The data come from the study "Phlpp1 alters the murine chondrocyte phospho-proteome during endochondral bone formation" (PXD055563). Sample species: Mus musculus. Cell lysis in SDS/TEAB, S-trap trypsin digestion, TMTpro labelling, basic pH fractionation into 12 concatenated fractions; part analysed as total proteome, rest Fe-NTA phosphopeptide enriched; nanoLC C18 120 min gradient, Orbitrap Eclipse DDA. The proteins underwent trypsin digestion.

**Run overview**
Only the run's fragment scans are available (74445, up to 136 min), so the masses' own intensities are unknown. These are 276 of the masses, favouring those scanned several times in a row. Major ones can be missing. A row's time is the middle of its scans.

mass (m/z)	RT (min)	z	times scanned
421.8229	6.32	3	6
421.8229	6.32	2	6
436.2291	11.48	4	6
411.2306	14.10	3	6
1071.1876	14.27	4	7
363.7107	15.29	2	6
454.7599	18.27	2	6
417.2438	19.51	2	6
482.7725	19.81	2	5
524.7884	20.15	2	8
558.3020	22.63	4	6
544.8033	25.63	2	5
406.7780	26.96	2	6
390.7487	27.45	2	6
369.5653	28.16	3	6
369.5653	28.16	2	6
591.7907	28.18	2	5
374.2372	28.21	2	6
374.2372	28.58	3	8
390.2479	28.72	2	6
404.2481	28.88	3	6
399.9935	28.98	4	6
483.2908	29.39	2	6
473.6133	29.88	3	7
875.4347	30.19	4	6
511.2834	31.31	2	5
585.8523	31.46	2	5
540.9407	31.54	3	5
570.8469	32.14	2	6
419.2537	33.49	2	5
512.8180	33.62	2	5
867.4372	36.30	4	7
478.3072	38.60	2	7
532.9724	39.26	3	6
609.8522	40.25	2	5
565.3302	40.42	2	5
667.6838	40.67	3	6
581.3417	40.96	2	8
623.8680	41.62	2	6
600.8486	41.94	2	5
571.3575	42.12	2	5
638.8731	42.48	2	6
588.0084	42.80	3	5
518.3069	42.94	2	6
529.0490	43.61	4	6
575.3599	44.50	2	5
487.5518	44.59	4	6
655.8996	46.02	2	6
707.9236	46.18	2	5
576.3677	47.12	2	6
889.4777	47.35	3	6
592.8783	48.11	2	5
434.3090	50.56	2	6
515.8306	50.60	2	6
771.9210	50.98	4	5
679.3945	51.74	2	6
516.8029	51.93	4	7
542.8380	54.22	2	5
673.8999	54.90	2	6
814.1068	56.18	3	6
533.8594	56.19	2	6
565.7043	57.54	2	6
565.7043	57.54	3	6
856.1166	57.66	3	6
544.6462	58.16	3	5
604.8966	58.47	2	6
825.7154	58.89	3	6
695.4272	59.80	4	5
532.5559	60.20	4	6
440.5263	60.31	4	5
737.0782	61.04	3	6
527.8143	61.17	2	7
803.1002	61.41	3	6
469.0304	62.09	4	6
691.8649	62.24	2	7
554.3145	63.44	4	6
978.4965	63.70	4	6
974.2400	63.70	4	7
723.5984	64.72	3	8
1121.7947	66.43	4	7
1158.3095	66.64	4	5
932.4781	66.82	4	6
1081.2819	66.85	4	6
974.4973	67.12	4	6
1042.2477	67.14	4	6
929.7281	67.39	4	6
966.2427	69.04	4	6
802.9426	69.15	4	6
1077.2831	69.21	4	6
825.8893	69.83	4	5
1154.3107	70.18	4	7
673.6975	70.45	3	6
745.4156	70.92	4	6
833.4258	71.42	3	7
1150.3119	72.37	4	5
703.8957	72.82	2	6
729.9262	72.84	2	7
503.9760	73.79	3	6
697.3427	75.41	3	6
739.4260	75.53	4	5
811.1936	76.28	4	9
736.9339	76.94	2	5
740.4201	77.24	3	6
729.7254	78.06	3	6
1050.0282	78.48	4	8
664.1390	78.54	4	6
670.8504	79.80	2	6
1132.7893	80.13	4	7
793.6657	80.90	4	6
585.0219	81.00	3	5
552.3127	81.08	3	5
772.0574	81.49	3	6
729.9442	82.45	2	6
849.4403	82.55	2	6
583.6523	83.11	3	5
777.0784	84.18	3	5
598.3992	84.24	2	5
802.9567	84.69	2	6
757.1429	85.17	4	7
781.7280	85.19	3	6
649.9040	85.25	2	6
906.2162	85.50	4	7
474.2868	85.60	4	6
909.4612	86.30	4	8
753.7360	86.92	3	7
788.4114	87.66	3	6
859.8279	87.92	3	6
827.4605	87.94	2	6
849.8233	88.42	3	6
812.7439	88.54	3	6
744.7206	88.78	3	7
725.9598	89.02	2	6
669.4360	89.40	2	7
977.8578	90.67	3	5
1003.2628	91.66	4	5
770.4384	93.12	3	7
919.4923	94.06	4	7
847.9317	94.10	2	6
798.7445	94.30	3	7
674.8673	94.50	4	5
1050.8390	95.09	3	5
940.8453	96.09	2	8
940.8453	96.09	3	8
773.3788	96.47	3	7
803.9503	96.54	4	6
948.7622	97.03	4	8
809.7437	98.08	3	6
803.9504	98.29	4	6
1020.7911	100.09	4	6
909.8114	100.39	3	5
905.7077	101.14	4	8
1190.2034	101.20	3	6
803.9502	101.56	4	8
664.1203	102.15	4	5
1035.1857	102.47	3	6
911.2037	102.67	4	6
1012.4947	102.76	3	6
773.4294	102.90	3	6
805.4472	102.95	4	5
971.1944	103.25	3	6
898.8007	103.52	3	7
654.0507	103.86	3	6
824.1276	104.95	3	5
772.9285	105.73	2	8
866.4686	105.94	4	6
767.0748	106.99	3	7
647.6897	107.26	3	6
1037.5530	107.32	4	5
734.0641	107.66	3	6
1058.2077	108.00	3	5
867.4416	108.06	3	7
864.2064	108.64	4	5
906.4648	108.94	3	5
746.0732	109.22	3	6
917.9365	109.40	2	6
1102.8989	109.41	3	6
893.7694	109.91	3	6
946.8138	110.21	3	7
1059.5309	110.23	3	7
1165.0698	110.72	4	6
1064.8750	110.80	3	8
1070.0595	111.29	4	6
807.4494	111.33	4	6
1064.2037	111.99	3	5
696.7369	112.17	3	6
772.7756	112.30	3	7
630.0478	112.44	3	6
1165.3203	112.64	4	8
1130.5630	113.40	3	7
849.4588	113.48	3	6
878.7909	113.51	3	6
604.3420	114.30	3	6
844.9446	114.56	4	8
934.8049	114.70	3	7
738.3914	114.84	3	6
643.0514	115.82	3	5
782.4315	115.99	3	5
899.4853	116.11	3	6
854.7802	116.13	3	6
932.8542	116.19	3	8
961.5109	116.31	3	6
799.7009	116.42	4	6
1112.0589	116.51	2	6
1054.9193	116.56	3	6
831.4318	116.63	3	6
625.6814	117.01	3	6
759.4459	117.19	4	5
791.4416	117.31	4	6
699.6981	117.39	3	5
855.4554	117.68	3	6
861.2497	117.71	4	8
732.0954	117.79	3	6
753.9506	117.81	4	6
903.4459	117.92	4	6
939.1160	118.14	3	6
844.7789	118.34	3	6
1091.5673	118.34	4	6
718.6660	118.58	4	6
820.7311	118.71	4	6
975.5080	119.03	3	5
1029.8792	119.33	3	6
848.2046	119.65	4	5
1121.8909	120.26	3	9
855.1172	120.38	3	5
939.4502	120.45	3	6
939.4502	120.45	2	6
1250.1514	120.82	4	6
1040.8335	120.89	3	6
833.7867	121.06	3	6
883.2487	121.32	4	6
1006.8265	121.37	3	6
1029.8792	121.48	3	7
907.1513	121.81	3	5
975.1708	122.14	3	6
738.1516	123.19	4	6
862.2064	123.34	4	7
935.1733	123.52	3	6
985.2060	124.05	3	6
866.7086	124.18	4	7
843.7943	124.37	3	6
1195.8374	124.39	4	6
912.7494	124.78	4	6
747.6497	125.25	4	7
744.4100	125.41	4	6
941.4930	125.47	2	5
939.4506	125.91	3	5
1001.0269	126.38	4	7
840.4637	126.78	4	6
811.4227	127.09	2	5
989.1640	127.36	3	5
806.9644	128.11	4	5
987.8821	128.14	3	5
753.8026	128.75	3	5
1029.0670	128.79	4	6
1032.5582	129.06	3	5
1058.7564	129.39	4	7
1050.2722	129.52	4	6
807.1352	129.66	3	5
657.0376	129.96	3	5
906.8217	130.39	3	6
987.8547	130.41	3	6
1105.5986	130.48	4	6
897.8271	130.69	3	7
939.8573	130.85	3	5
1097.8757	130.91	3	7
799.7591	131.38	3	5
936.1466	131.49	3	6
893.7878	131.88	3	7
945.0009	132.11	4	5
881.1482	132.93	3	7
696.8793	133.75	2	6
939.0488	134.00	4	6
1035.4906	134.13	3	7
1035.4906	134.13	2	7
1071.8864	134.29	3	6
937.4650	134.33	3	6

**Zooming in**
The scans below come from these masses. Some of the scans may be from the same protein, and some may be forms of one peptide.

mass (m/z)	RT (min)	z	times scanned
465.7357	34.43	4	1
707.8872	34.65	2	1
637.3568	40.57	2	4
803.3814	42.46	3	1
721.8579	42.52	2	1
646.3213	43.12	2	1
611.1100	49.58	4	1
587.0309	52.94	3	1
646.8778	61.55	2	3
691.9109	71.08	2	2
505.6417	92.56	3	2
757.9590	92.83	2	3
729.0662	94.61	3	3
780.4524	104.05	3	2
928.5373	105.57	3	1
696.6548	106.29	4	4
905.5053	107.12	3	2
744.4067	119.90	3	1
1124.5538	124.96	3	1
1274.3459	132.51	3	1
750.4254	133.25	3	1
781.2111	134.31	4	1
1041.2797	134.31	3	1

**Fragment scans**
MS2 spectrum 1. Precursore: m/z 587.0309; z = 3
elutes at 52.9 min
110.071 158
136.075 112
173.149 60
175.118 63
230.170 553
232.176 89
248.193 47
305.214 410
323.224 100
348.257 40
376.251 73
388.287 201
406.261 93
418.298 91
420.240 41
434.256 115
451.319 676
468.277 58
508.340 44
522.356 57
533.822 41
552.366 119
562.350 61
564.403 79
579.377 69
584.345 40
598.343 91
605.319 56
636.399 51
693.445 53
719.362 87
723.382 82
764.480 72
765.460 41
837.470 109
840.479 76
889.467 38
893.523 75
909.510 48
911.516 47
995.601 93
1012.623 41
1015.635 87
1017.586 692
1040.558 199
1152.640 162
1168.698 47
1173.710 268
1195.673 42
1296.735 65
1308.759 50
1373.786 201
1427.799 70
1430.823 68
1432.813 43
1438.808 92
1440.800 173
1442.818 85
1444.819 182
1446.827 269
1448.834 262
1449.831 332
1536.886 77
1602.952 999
Proposed peptides:
  [TMTpro]-EK[TMTpro]EAELK[TMTpro] | 0.99
Source protein: Septin-11 (Septin11, Q8C1B7) (or a close relative)
Fragment annotation:
ion	m/z
y1 +K[TMTpro]	451.319
y2 +L	564.403
y3 +E	693.445
y4 +A	764.480
y5 +E	893.523
b1 +[TMTpro]-E	434.256
b3 +K[TMTpro]E	995.601
b4^2+ +A	533.822
b5 +E	1195.673
b5^2+	598.343
b6 +L	1308.759
a1	406.261
whole tag	305.214

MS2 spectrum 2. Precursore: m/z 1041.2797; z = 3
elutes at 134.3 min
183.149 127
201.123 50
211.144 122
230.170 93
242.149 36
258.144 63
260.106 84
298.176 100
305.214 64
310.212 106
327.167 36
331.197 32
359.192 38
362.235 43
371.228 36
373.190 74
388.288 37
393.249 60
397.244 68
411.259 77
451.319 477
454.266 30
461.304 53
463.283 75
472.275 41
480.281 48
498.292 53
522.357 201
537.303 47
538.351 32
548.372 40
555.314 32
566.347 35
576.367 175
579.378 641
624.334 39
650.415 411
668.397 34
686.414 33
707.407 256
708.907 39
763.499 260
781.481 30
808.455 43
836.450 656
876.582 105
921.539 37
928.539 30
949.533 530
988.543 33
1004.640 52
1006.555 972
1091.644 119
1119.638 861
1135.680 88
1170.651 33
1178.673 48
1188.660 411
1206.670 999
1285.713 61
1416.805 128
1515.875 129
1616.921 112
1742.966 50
Proposed peptides:
  [TMTpro]-GTLMELGISPIVTSGLIMQLLAGAK[TMTpro] | 0.99
Source protein: Protein transport protein Sec61 subunit alpha isoform 2 (Sec61a2, Q9JLR1) (or a close relative)
Fragment annotation:
ion	m/z
y1 +K[TMTpro]	451.319
y2 +A	522.357
y3 +G	579.378
y4 +A	650.415
y5 +L	763.499
y6 +L	876.582
y7 +Q	1004.640
y8 +M	1135.680
b1 +[TMTpro]-G	362.235
b2 +T	463.283
b3 +L	576.367
b4 +M	707.407
b5 +E	836.450
b6 +L	949.533
b7 +G	1006.555
b8 +I	1119.638
b9 +S	1206.670
b11 +PI	1416.805
b12 +V	1515.875
b13 +T	1616.921
b7-18	988.543
b9-18	1188.660
b10-18	1285.713
b15-18	1742.966
a3	548.372
a5	808.455
a6	921.539
a8	1091.644
a9	1178.673
int(PI-28)	183.149
int(IS)	201.123
int(PI)	211.144
int(QL)	242.149
int(GIS)	258.144
int(MQ)	260.106
int(ISP)	298.176
int(PIV)	310.212
int(TSGL)	359.192
int(LGIS)	371.228
int(IMQ)	373.190
int(SPIV)	397.244
int(ISPI)	411.259
int(PIVTS)	498.292
int(PIVTSG)	555.314
whole tag	305.214

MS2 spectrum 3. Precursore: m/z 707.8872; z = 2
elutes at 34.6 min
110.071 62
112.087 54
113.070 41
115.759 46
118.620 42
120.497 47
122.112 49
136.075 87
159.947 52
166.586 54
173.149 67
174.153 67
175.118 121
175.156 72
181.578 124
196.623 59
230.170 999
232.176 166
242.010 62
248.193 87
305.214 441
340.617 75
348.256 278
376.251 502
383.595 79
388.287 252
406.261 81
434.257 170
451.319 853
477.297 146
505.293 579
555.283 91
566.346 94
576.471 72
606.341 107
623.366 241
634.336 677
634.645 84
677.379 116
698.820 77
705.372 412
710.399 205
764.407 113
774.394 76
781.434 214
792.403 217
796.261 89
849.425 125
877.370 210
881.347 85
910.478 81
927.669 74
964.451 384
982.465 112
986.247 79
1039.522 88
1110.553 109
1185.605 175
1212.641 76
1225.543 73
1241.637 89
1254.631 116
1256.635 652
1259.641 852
Proposed peptides:
  [TMTpro]-AEEASGDK[TMTpro] | 0.99
Source protein: Zinc finger protein 668 (Znf668, Q8K2R5)
Fragment annotation:
ion	m/z
y1 +K[TMTpro]	451.319
y2 +D	566.346
y3 +G	623.366
y4 +S	710.399
y5 +A	781.434
y6 +E	910.478
y7 +E	1039.522
b1 +[TMTpro]-A	376.251
b2 +E	505.293
b3 +E	634.336
b4 +A	705.372
b5 +S	792.403
b6 +G	849.425
b7 +D	964.451
y5-17	764.407
b5-18	774.394
a1	348.256
a2	477.297
a3	606.341
a4	677.379
whole tag	305.214

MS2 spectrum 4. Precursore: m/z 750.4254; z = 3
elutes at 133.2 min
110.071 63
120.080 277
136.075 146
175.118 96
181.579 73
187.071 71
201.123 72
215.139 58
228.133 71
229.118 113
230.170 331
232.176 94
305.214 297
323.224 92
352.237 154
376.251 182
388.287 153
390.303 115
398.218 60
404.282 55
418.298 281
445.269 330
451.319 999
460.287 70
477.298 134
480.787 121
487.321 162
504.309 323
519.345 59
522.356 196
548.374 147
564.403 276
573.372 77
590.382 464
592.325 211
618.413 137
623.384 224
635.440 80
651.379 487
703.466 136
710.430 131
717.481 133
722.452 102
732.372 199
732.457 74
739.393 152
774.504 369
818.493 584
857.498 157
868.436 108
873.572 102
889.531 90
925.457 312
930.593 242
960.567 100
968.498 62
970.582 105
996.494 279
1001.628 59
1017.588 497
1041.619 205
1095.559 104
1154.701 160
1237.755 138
Proposed peptides:
  [TMTpro]-GTEFEGAVIALFHLLATR | 0.99
Source protein: Protein transport protein Sec61 subunit alpha isoform 2 (Sec61a2, Q9JLR1)
Fragment annotation:
ion	m/z
y1 +R	175.118
y4 +LAT	460.287
y5 +L	573.372
y6 +H	710.430
y7 +F	857.498
y8 +L	970.582
y9 +A	1041.619
y10 +I	1154.701
b3 +[TMTpro]-GTE	592.325
b4 +F	739.393
b5 +E	868.436
b6 +G	925.457
b7 +A	996.494
b8 +V	1095.559
b2-18	445.269
a7	968.498
int(GAV)	228.133
int(LFH)	398.218
imm H	110.071
imm F	120.080
whole tag	305.214

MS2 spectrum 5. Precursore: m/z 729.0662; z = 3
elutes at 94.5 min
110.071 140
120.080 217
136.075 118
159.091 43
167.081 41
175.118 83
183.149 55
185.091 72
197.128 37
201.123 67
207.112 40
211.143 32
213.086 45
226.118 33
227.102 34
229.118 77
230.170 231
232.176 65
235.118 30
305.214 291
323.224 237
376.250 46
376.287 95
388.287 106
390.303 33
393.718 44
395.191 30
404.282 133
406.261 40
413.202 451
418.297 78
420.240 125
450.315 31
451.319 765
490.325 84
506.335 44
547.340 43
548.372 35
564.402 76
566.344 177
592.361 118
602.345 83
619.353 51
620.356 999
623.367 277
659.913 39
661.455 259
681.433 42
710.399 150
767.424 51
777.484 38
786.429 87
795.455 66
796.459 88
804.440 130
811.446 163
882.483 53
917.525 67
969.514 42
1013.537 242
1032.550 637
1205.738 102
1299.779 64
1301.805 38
Proposed peptides:
  [TMTpro]-DSLPSLDLASATSGDK[TMTpro] | 0.99
Source protein: WD repeat-containing protein 44 (Wdr44, Q6NVE8)
Fragment annotation:
ion	m/z
y1 +K[TMTpro]	451.319
y2 +D	566.344
y3 +G	623.367
y4 +S	710.399
y5 +T	811.446
y6 +A	882.483
y7 +S	969.514
b1 +[TMTpro]-D	420.240
b3 +SL	620.356
b5 +PS	804.440
b6 +L	917.525
b7 +D	1032.550
b3-18	602.345
b5-18	786.429
a3	592.361
int(PS-18)	167.081
int(LP-28)	183.149
int(PS)	185.091
int(SL)	201.123
int(LP)	211.143
int(LD)	229.118
int(PSLD)	413.202
whole tag	305.214

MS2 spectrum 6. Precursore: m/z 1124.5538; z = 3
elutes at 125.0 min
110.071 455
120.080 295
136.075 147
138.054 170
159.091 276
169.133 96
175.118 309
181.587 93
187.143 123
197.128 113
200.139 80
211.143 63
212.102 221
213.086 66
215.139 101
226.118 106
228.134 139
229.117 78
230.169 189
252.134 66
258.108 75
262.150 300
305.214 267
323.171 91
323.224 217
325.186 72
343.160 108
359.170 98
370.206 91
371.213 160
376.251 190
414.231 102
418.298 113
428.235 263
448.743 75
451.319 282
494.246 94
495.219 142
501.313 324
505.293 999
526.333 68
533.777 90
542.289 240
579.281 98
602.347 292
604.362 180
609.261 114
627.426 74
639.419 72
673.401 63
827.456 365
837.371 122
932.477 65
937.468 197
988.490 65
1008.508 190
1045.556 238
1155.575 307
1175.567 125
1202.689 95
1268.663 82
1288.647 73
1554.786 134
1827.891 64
Proposed peptides: no reliable match
Part of the spectrum fits: [TMTpro]-AEPPQC[Carbamidomethyl]TSLAWSADGQTLFAGYTDNLVR (3+, m/z 1124.89): y1 175.118, y4 501.313, b2 505.293, b3 602.347, b5 827.456, y8 937.468, y9 1008.508, y10 1155.575, b8 1175.567, y11 1268.663, b9 1288.647, y14 1554.786, y17 1827.891

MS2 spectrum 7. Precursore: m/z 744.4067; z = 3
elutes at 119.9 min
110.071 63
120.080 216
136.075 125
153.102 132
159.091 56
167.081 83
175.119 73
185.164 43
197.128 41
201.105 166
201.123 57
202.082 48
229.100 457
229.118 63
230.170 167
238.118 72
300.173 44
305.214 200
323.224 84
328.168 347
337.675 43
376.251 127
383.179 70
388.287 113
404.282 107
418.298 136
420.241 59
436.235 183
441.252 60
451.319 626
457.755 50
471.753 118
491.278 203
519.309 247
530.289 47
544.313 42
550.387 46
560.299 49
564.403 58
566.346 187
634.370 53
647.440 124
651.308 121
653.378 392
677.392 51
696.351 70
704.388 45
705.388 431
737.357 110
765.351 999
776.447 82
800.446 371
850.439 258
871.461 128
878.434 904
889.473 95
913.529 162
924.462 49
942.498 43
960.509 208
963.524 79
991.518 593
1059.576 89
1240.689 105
Proposed peptides:
  [TMTpro]-ADC[Carbamidomethyl]NLLPMVIFSDK[TMTpro] | 0.99
Source protein: Piezo-type mechanosensitive ion channel component 1 (Piezo1, E2JF22)
Fragment annotation:
ion	m/z
y1 +K[TMTpro]	451.319
y2 +D	566.346
y3 +S	653.378
y4 +F	800.446
y5 +I	913.529
y8 +PMV	1240.689
y9^2+ +L	677.392
b1 +[TMTpro]-A	376.251
b2 +D	491.278
b3 +C[Carbamidomethyl]	651.308
b4 +N	765.351
b5 +L	878.434
b6 +L	991.518
a4	737.357
a5	850.439
a6	963.524
int(PM-28)	201.105
int(PM)	229.100
int(PMV)	328.168
int(LPMV)	441.252
imm F	120.080
whole tag	305.214

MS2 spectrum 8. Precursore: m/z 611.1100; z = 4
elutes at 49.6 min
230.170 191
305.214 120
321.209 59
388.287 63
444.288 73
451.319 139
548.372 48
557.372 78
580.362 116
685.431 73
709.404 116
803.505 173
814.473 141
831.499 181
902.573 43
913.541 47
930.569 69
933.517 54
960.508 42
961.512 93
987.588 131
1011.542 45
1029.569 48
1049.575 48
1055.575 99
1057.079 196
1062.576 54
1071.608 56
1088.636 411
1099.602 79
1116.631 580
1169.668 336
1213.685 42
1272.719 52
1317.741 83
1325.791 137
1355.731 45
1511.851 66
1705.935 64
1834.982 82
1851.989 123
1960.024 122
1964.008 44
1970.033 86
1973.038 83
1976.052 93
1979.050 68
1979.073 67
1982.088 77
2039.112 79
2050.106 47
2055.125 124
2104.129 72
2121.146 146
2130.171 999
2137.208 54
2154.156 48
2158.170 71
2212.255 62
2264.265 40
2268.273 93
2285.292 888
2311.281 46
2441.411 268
Proposed peptides:
  [TMTpro]-RIQEVGEPSK[TMTpro]EEK[TMTpro] | 0.99
Source protein: Translocation protein SEC62 (Sec62, Q8BU14)
Fragment annotation:
ion	m/z
y1 +K[TMTpro]	451.319
y2 +E	580.362
y3 +E	709.404
y6 +PSK[TMTpro]	1325.791
y8 +GE	1511.851
b4	831.499
b5 +V	930.569
b6 +G	987.588
b7 +E	1116.631
b8 +P	1213.685
b2-17	557.372
b3-17	685.431
b4-17	814.473
b5-17	913.541
b7-17	1099.602
a4	803.505
a5	902.573
a7	1088.636
p	2441.411
whole tag	305.214

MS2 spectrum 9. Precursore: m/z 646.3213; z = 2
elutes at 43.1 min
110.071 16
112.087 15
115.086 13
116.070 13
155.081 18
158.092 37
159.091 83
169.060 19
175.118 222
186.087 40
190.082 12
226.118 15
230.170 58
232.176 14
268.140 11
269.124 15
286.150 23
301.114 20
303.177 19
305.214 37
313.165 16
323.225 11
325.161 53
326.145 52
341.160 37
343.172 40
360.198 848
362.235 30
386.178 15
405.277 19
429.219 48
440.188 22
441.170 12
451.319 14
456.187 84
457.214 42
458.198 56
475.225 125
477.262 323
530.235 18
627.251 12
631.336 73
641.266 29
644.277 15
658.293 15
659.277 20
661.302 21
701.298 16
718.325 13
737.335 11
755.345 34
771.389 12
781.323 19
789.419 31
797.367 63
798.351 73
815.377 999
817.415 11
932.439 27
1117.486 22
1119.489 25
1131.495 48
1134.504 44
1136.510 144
Proposed peptides:
  [TMTpro]-GDPGWN[Deamidated]GQR | 0.99
Source protein: Calcium homeostasis endoplasmic reticulum protein (Cherp, Q8CGZ0)
Fragment annotation:
ion	m/z
y1 +R	175.118
y2 +Q	303.177
y3 +G	360.198
y4 +N[Deamidated]	475.225
y5 +W	661.302
y6 +G	718.325
y7 +P	815.377
b1 +[TMTpro]-G	362.235
b2 +D	477.262
b4 +PG	631.336
b5 +W	817.415
b6 +N[Deamidated]	932.439
y1-17	158.092
y2-17	286.150
y3-17	343.172
y4-18	457.214
y4-17	458.198
y5-17	644.277
y6-17	701.298
y7-17	798.351
a5	789.419
int(PG)	155.081
int(GQ)	186.087
int(N[Deamidated]GQ)	301.114
int(PGW)	341.160
int(DPGW)	456.187
int(PGWN[Deamidated]GQ)	641.266
imm R-17	112.087
imm W	159.091
whole tag	305.214

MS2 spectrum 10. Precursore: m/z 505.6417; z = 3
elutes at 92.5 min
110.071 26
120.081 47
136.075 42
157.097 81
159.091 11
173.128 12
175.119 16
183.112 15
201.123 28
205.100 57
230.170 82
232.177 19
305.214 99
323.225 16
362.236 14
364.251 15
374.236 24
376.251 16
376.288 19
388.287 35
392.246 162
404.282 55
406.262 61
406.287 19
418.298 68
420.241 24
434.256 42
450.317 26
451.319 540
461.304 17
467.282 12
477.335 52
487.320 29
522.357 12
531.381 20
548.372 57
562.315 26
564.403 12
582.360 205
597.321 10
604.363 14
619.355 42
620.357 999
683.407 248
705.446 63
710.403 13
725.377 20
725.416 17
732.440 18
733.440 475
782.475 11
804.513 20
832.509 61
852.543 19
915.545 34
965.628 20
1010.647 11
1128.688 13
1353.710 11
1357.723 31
Proposed peptides:
  [TMTpro]-SLDLVTMK[TMTpro] | 0.99
Source protein: Septin-11 (Septin11, Q8C1B7) (or a close relative)
Fragment annotation:
ion	m/z
y1 +K[TMTpro]	451.319
y2 +M	582.360
y3 +T	683.407
y4 +V	782.475
b1 +[TMTpro]-S	392.246
b3 +LD	620.357
b4 +L	733.440
b5 +V	832.509
b2-18	487.320
b6-18	915.545
a1	364.251
a2	477.335
a4	705.446
a5	804.513
int(VT-28)	173.128
int(VT-18)	183.112
int(VT)	201.123
whole tag	305.214

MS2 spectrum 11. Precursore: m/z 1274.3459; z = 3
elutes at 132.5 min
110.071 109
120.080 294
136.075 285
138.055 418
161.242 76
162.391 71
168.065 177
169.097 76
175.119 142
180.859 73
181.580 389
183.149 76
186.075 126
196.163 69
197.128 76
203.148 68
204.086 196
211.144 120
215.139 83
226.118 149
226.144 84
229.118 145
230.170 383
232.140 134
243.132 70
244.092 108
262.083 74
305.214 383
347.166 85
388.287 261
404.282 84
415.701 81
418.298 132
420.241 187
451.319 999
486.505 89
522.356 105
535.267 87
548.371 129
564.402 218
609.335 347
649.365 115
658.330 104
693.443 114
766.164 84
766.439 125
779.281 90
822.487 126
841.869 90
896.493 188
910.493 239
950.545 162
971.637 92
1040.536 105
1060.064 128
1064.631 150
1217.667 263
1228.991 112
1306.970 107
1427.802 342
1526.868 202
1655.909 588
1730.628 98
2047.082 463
Proposed peptides:
  [TMTpro]-DDSYK[TMTpro]PIVEYIDAQFEAYLQEELK[TMTpro] via the M+2 peak | 0.99
Source protein: Septin-11 (Septin11, Q8C1B7)
Fragment annotation:
ion	m/z
y1 +K[TMTpro]	451.319
y2 +L	564.402
y3 +E	693.443
y4 +E	822.487
y5 +Q	950.545
y8^2+ +AYL	649.365
b1 +[TMTpro]-D	420.241
b2 +D	535.267
b5 +SYK[TMTpro]	1217.667
b5^2+	609.335
b7 +PI	1427.802
b8 +V	1526.868
b9 +E	1655.909
b12 +YID	2047.082
int(PI-28)	183.149
int(PI)	211.144
int(EL-28)	215.139
int(VE)	229.118
int(EL)	243.132
imm F	120.080
imm Y	136.075
whole tag	305.214

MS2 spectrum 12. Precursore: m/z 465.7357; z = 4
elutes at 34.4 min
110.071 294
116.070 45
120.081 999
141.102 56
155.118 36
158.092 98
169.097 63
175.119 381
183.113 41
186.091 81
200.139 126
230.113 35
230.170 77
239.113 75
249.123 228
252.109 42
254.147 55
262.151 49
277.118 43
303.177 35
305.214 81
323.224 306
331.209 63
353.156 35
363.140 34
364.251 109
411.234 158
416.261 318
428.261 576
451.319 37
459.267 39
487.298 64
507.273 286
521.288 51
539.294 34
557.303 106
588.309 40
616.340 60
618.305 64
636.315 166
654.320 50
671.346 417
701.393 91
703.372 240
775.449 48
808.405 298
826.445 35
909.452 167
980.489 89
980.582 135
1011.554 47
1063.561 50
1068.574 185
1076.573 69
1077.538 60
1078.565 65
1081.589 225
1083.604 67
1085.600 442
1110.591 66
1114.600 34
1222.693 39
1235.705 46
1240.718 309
Proposed peptides:
  [TMTpro]-FESDPATHNEPGVR | 0.99
Source protein: Septin-11 (Septin11, Q8C1B7)
Fragment annotation:
ion	m/z
y1 +R	175.119
y3 +GV	331.209
y4 +P	428.261
y5 +E	557.303
y6 +N	671.346
y7 +H	808.405
y8 +T	909.452
y9 +A	980.489
y10 +P	1077.538
y1-17	158.092
y4-17	411.234
y5-18	539.294
y6-17	654.320
int(PA-28)	141.102
int(PA)	169.097
int(TH)	239.113
int(HN)	252.109
int(PGV)	254.147
int(THN)	353.156
imm H	110.071
imm F	120.081
whole tag	305.214

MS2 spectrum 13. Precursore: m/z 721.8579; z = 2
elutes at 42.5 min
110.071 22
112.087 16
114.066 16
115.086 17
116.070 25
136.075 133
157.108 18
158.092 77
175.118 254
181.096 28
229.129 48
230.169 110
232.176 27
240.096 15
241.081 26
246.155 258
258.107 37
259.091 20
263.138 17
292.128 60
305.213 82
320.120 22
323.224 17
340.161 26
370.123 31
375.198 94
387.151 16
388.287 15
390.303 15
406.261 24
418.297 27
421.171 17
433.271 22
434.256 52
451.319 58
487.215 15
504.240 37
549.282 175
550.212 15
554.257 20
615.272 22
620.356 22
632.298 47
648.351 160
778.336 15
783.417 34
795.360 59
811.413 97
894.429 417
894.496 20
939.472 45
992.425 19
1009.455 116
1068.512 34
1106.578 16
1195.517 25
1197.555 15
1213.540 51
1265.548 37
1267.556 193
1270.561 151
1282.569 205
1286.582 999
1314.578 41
Proposed peptides:
  [TMTpro]-EDVYQEEAR | 0.99
Source protein: Zinc finger CCCH domain-containing protein 13 (Zc3h13, E9Q784)
Fragment annotation:
ion	m/z
y1 +R	175.118
y2 +A	246.155
y3 +E	375.198
y4 +E	504.240
y5 +Q	632.298
y6 +Y	795.360
y7 +V	894.429
y8 +D	1009.455
b1 +[TMTpro]-E	434.256
b2 +D	549.282
b3 +V	648.351
b4 +Y	811.413
b5 +Q	939.472
b6 +E	1068.512
b7 +E	1197.555
y1-18	157.108
y1-17	158.092
y2-17	229.129
y4-17	487.215
y5-17	615.272
y6-17	778.336
y8-17	992.425
a1	406.261
a3	620.356
a4	783.417
int(QE-18)	240.096
int(EE-18)	241.081
int(QE)	258.107
int(EE)	259.091
int(VY)	263.138
int(YQ)	292.128
int(QEE)	387.151
int(YQE)	421.171
int(YQEE)	550.212
imm R-17	112.087
imm Y	136.075
whole tag	305.213

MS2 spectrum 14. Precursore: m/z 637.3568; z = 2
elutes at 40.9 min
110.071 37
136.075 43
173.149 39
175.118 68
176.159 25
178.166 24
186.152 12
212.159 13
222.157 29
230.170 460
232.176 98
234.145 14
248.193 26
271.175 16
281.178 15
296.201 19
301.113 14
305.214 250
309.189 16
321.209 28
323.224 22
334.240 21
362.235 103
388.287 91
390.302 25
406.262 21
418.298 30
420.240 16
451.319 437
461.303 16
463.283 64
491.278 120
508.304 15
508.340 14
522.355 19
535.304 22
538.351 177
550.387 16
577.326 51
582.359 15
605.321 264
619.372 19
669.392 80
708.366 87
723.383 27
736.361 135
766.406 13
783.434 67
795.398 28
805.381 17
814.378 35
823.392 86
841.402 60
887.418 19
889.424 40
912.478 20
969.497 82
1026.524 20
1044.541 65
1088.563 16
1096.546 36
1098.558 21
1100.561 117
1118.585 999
Proposed peptides:
  [TMTpro]-GEAGM[Oxidation]GK[TMTpro] | 0.90
Source protein: [F-actin]-monooxygenase MICAL3 (Mical3, Q8CJ19)
Fragment annotation:
ion	m/z
y1 +K[TMTpro]	451.319
y2 +G	508.340
y5 +AGM[Oxidation]	783.434
y6 +E	912.478
b1 +[TMTpro]-G	362.235
b2 +E	491.278
b6	823.392
y5-17	766.406
b6-18	805.381
a1	334.240
a2	463.283
a6	795.398
whole tag	305.214

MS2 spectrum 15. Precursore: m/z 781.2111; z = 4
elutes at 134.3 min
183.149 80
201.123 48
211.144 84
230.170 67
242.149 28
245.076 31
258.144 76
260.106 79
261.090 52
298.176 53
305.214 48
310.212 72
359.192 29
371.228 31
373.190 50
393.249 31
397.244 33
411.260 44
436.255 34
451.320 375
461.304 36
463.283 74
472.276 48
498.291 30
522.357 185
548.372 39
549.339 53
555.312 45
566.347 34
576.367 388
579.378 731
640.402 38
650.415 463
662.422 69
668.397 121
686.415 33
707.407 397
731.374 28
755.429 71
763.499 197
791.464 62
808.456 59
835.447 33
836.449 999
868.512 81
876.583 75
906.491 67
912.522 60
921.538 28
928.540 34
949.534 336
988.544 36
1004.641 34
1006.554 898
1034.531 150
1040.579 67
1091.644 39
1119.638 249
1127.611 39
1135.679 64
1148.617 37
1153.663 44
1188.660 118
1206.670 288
The same neutral mass as scan 2, in a different charge state and at about the same time. Recurring here: scan 2's y1, y2, y3, y4, y5, y6, y7 and y8.
Proposed peptides:
  [TMTpro]-GTLMELGISPIVTSGLIMQLLAGAK[TMTpro] | 0.99
Source protein: Protein transport protein Sec61 subunit alpha isoform 2 (Sec61a2, Q9JLR1) (or a close relative)
Fragment annotation:
ion	m/z
y1 +K[TMTpro]	451.320
y2 +A	522.357
y3 +G	579.378
y4 +A	650.415
y5 +L	763.499
y6 +L	876.583
y7 +Q	1004.641
y8 +M	1135.679
b2 +[TMTpro]-GT	463.283
b3 +L	576.367
b4 +M	707.407
b5 +E	836.449
b6 +L	949.534
b7 +G	1006.554
b8 +I	1119.638
b9 +S	1206.670
b7-18	988.544
b9-18	1188.660
a3	548.372
a5	808.456
a6	921.538
a8	1091.644
int(PI-28)	183.149
int(IS)	201.123
int(PI)	211.144
int(QL)	242.149
int(GIS)	258.144
int(MQ)	260.106
int(ME)	261.090
int(ISP)	298.176
int(PIV)	310.212
int(TSGL)	359.192
int(LGIS)	371.228
int(IMQ)	373.190
int(SPIV)	397.244
int(ISPI)	411.260
int(PIVTS)	498.291
int(PIVTSG)	555.312
whole tag	305.214

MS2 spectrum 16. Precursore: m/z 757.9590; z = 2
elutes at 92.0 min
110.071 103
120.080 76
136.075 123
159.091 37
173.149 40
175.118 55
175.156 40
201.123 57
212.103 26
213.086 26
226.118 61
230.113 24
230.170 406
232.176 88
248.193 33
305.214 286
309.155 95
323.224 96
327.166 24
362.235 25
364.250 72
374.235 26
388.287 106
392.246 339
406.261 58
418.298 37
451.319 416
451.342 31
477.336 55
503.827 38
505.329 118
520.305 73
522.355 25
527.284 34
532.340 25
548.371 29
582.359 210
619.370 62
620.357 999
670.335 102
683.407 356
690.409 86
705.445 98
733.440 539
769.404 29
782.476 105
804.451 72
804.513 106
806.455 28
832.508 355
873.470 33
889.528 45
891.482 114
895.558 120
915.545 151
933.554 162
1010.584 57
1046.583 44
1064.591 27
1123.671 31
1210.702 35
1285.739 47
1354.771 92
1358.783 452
The same neutral mass as scan 10, in a different charge state. Shared peaks include scan 10's b1, b3, b4, b5, y1, y2, y3 and y4.
Proposed peptides:
  [TMTpro]-SLDLVTMK[TMTpro] | 0.99
Source protein: Septin-11 (Septin11, Q8C1B7) (or a close relative)
Fragment annotation:
ion	m/z
y1 +K[TMTpro]	451.319
y2 +M	582.359
y3 +T	683.407
y4 +V	782.476
y5 +L	895.558
y6 +D	1010.584
y7 +L	1123.671
b1 +[TMTpro]-S	392.246
b2 +L	505.329
b3 +D	620.357
b4 +L	733.440
b5 +V	832.508
b6 +T	933.554
b7 +M	1064.591
b6-18	915.545
b7-18	1046.583
a1	364.250
a2	477.336
a4	705.445
a5	804.513
int(VT)	201.123
whole tag	305.214
Looks chimeric with: [TMTpro]-NTVANSPQTLLAGMNK[TMTpro] (3+, m/z 756.43): b2 520.305, b3 619.370, b4 690.409, b5 804.451, b6 891.482

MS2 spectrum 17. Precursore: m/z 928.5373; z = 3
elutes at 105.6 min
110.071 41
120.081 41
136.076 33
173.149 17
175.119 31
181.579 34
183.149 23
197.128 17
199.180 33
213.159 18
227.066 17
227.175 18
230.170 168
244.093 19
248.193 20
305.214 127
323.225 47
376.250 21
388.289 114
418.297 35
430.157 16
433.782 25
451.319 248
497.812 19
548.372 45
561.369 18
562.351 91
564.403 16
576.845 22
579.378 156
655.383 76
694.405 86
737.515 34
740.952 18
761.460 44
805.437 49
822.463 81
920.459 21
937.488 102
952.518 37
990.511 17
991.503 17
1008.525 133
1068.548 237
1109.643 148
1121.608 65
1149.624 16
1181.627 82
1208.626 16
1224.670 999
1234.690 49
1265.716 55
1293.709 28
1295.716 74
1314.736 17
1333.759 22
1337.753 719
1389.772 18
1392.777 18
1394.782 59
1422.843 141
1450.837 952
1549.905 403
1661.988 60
Proposed peptides:
  [TMTpro]-K[TMTpro]EQDDLLVLLADQDQK[TMTpro] | 0.99
Source protein: General vesicular transport factor p115 (Uso1, Q9Z1Z0)
Fragment annotation:
ion	m/z
y1 +K[TMTpro]	451.319
y2 +Q	579.378
y3 +D	694.405
y4 +Q	822.463
y5 +D	937.488
y6 +A	1008.525
y7 +L	1121.608
y8 +L	1234.690
y9 +V	1333.759
b1 +[TMTpro]-K[TMTpro]	737.515
b2^2+ +E	433.782
b3^2+ +Q	497.812
b4 +D	1109.643
b5 +D	1224.670
b6 +L	1337.753
b7 +L	1450.837
b8 +V	1549.905
y2-18	561.369
y2-17	562.351
y4-17	805.437
y5-17	920.459
y6-18	990.511
y6-17	991.503
a7	1422.843
int(LL-28)	199.180
int(LV)	213.159
int(LL)	227.175
int(QD)	244.093
int(ADQD)	430.157
whole tag	305.214

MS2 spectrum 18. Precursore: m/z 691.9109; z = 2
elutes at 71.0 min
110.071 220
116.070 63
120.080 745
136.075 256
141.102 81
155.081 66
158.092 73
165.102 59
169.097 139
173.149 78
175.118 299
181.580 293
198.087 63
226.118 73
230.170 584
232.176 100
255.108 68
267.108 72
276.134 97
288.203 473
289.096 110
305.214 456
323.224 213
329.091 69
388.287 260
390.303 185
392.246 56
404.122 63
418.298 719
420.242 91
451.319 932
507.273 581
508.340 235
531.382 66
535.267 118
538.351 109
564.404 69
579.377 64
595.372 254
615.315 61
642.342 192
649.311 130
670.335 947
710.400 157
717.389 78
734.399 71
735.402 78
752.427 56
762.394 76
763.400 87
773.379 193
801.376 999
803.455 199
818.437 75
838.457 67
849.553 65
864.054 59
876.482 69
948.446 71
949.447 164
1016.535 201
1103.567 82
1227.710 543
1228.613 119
Proposed peptides: no confident match

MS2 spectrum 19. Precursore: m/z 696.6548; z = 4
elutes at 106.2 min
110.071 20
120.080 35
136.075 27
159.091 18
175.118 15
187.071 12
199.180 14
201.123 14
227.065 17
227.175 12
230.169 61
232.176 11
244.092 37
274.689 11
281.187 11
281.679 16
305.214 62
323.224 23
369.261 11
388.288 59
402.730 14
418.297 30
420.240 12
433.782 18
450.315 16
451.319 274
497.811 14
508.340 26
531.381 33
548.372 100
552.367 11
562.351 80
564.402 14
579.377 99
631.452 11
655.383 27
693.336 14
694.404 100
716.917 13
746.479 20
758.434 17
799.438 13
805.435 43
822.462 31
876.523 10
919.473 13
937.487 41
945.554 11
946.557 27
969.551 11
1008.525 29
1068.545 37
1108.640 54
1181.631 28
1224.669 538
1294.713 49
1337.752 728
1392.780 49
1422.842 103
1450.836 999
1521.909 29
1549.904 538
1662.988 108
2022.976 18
The same neutral mass as scan 17, at another charge. Recurring here: that scan's b7, b8, y1, y2, y3, y4, y5 and y6.
Proposed peptides:
  [TMTpro]-K[TMTpro]EQDDLLVLLADQDQK[TMTpro] | 0.99
Source protein: General vesicular transport factor p115 (Uso1, Q9Z1Z0)
Fragment annotation:
ion	m/z
y1 +K[TMTpro]	451.319
y2 +Q	579.377
y3 +D	694.404
y4 +Q	822.462
y5 +D	937.487
y6 +A	1008.525
b1^2+ +[TMTpro]-K[TMTpro]	369.261
b2^2+ +E	433.782
b3^2+ +Q	497.811
b5 +DD	1224.669
b6 +L	1337.752
b7 +L	1450.836
b8 +V	1549.904
b9 +L	1662.988
y2-17	562.351
y2-17^2+	281.679
y4-17	805.435
y4-18^2+	402.730
y5-18	919.473
b7-18^2+	716.917
a7	1422.842
a8	1521.909
int(AD)	187.071
int(LL-28)	199.180
int(LL)	227.175
int(QD)	244.092
whole tag	305.214

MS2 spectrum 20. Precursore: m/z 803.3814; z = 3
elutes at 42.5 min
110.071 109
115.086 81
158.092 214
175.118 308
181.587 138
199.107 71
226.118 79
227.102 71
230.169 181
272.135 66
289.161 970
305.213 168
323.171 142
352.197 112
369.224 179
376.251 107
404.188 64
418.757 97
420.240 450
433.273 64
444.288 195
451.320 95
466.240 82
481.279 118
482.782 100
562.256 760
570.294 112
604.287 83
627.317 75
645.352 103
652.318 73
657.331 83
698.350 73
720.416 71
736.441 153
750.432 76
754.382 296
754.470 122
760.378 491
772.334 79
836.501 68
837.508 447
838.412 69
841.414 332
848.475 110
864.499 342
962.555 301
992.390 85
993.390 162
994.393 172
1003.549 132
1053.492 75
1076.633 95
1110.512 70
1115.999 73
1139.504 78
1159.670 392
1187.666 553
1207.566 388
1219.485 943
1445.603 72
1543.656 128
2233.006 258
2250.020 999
Proposed peptides:
  [TMTpro]-DPQDPSQEPGPDSPGGSSPPR | 0.99
Source protein: Piezo-type mechanosensitive ion channel component 1 (Piezo1, E2JF22)
Fragment annotation:
ion	m/z
y1 +R	175.118
y3 +PP	369.224
y7	657.331
y8 +P	754.382
y9 +S	841.414
y11 +PD	1053.492
y12 +G	1110.512
y13 +P	1207.566
y13^2+	604.287
b1 +[TMTpro]-D	420.240
b3 +PQ	645.352
b4 +D	760.378
y1-17	158.092
y3-17	352.197
whole tag	305.213
Looks chimeric with: [TMTpro]-RFQQPPQPEGEEDASDGGR (3+, m/z 802.05): y3 289.161, y4 404.188, y6 562.256, b3 736.441, b4 864.499, y10 992.390

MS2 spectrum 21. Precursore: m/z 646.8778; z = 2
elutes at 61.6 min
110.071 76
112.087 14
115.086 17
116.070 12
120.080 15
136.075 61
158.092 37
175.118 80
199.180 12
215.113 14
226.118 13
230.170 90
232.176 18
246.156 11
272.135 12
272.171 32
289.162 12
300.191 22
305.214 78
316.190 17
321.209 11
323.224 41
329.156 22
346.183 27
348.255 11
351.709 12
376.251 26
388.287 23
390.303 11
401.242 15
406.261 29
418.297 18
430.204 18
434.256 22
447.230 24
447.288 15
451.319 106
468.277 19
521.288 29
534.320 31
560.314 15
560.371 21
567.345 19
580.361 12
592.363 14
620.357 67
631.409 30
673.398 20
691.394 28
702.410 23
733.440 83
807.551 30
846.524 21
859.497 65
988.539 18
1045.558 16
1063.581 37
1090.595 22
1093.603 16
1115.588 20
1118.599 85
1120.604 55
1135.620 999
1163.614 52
Proposed peptides:
  [TMTpro]-ESVLITGGGR | 0.99
Source protein: Short-chain dehydrogenase/reductase 3 (Dhrs3, O88876)
Fragment annotation:
ion	m/z
y1 +R	175.118
y3 +GG	289.162
y4 +G	346.183
y5 +T	447.230
y6 +I	560.314
y7 +L	673.398
y9 +SV	859.497
b1 +[TMTpro]-E	434.256
b2 +S	521.288
b3 +V	620.357
b4 +L	733.440
b5 +I	846.524
y1-17	158.092
y2-17	215.113
y3-17	272.135
y4-17	329.156
y5-17	430.204
a1	406.261
a3	592.363
int(SVL)	300.191
imm R-17	112.087
whole tag	305.214

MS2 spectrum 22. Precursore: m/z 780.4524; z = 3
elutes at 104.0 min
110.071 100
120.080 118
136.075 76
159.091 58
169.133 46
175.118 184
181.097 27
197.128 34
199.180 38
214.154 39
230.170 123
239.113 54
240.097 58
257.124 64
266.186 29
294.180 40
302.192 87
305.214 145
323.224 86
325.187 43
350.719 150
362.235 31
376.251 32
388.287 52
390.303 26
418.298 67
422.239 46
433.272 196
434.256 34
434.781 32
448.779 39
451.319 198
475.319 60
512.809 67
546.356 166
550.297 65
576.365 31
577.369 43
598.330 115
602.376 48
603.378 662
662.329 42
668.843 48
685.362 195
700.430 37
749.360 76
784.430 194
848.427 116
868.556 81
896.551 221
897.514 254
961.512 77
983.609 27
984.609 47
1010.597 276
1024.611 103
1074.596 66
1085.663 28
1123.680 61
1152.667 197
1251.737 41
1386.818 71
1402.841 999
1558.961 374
Proposed peptides:
  [TMTpro]-QLGPPVQQIILVSPM[Oxidation]GVSR | 0.99
Source protein: General vesicular transport factor p115 (Uso1, Q9Z1Z0)
Fragment annotation:
ion	m/z
y1 +R	175.118
y6	662.329
y7 +S	749.360
y8 +V	848.427
y9 +L	961.512
y10 +I	1074.596
b1 +[TMTpro]-Q	433.272
b2 +L	546.356
b3 +G	603.378
b4 +P	700.430
b6 +PV	896.551
b7 +Q	1024.611
b8 +Q	1152.667
y6-64	598.330
y7-64	685.362
y8-64	784.430
y9-64	897.514
y10-64	1010.597
y11-64	1123.680
y12-64	1251.737
a6	868.556
int(PPV)	294.180
int(PVQ)	325.187
int(PPVQ)	422.239
int(PPVQQ)	550.297
whole tag	305.214

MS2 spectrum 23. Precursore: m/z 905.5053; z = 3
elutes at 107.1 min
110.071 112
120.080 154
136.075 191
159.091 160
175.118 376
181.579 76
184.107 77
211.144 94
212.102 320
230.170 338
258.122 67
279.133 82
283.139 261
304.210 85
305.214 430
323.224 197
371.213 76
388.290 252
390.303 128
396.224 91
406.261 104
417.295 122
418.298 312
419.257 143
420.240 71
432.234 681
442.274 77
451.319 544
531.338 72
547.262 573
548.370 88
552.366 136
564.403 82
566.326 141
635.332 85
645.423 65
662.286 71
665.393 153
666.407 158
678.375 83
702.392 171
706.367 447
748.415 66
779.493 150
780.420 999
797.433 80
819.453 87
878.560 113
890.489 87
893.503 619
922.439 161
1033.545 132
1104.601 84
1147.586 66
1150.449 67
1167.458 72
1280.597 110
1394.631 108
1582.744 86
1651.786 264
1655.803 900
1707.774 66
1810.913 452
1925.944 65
Proposed peptides:
  [TMTpro]-NFVDLPNYSSPNALVLNTK[TMTpro] | 0.99
Source protein: Piezo-type mechanosensitive ion channel component 1 (Piezo1, E2JF22)
Fragment annotation:
ion	m/z
y1 +K[TMTpro]	451.319
y2 +T	552.366
y3 +N	666.407
y4 +L	779.493
y5 +V	878.560
b1 +[TMTpro]-N	419.257
b2 +F	566.326
b3 +V	665.393
b4 +D	780.420
b5 +L	893.503
b7 +PN	1104.601
int(PNA)	283.139
int(PNAL)	396.224
imm F	120.080
imm Y	136.075
whole tag	305.214
Looks chimeric with: [TMTpro]-LNTQEIFDDWAR (2+, m/z 906.47): y1 175.118, y3 432.234, y4 547.262, y5 662.286, b5 890.489, y7 922.439, y10 1280.597, y11 1394.631

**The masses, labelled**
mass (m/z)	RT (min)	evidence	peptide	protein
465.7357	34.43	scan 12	[TMTpro]-FESDPATHNEPGVR	Septin11
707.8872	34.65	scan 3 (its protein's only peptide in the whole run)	[TMTpro]-AEEASGDK[TMTpro]	Znf668 (rests on one peptide)
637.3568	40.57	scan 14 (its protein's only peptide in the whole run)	[TMTpro]-GEAGM[Oxidation]GK[TMTpro]	Mical3 (rests on one peptide)
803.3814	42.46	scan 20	[TMTpro]-DPQDPSQEPGPDSPGGSSPPR	Piezo1
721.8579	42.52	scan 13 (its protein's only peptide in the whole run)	[TMTpro]-EDVYQEEAR	Zc3h13 (rests on one peptide)
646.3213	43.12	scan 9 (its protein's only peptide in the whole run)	[TMTpro]-GDPGWN[Deamidated]GQR	Cherp (rests on one peptide)
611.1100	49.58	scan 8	[TMTpro]-RIQEVGEPSK[TMTpro]EEK[TMTpro]	Sec62
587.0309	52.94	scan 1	[TMTpro]-EK[TMTpro]EAELK[TMTpro]	Septin11 (or a close relative)
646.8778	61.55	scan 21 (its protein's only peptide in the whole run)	[TMTpro]-ESVLITGGGR	Dhrs3 (rests on one peptide)
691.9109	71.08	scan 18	not assigned	-
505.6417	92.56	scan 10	[TMTpro]-SLDLVTMK[TMTpro]	Septin11 (or a close relative)
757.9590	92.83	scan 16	[TMTpro]-SLDLVTMK[TMTpro]	Septin11 (or a close relative)
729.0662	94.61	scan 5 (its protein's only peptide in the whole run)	[TMTpro]-DSLPSLDLASATSGDK[TMTpro]	Wdr44 (rests on one peptide)
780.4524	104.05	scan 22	[TMTpro]-QLGPPVQQIILVSPM[Oxidation]GVSR	Uso1
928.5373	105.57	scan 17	[TMTpro]-K[TMTpro]EQDDLLVLLADQDQK[TMTpro]	Uso1
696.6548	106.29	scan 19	[TMTpro]-K[TMTpro]EQDDLLVLLADQDQK[TMTpro]	Uso1
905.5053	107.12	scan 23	[TMTpro]-NFVDLPNYSSPNALVLNTK[TMTpro]	Piezo1
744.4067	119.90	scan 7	[TMTpro]-ADC[Carbamidomethyl]NLLPMVIFSDK[TMTpro]	Piezo1
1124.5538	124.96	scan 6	not assigned	-
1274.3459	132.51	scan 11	[TMTpro]-DDSYK[TMTpro]PIVEYIDAQFEAYLQEELK[TMTpro] via the M+2 peak	Septin11
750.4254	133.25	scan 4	[TMTpro]-GTEFEGAVIALFHLLATR	Sec61a2
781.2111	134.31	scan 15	[TMTpro]-GTLMELGISPIVTSGLIMQLLAGAK[TMTpro]	Sec61a2 (or a close relative)
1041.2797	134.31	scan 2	[TMTpro]-GTLMELGISPIVTSGLIMQLLAGAK[TMTpro]	Sec61a2 (or a close relative)

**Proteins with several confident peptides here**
- Scans 1, 10, 11, 12 and 16: 4 peptides of Septin-11 (Septin11, Q8C1B7). These scans cover residues 66-79, 111-134, 163-170 and 351-357 of its 431 residues. 2 of the peptides could also come from a close relative.
- Scans 2, 4 and 15: 2 peptides of Protein transport protein Sec61 subunit alpha isoform 2 (Sec61a2, Q9JLR1). These scans cover residues 74-98 and 206-223 of its 476 residues. 1 of the peptides could also come from a close relative.
- Scans 7, 20 and 23: 3 peptides of Piezo-type mechanosensitive ion channel component 1 (Piezo1, E2JF22). These scans cover residues 296-314, 1373-1393 and 2439-2452 of its 2547 residues.
- Scans 17, 19 and 22: 2 peptides of General vesicular transport factor p115 (Uso1, Q9Z1Z0). These scans cover residues 152-170 and 904-919 of its 959 residues.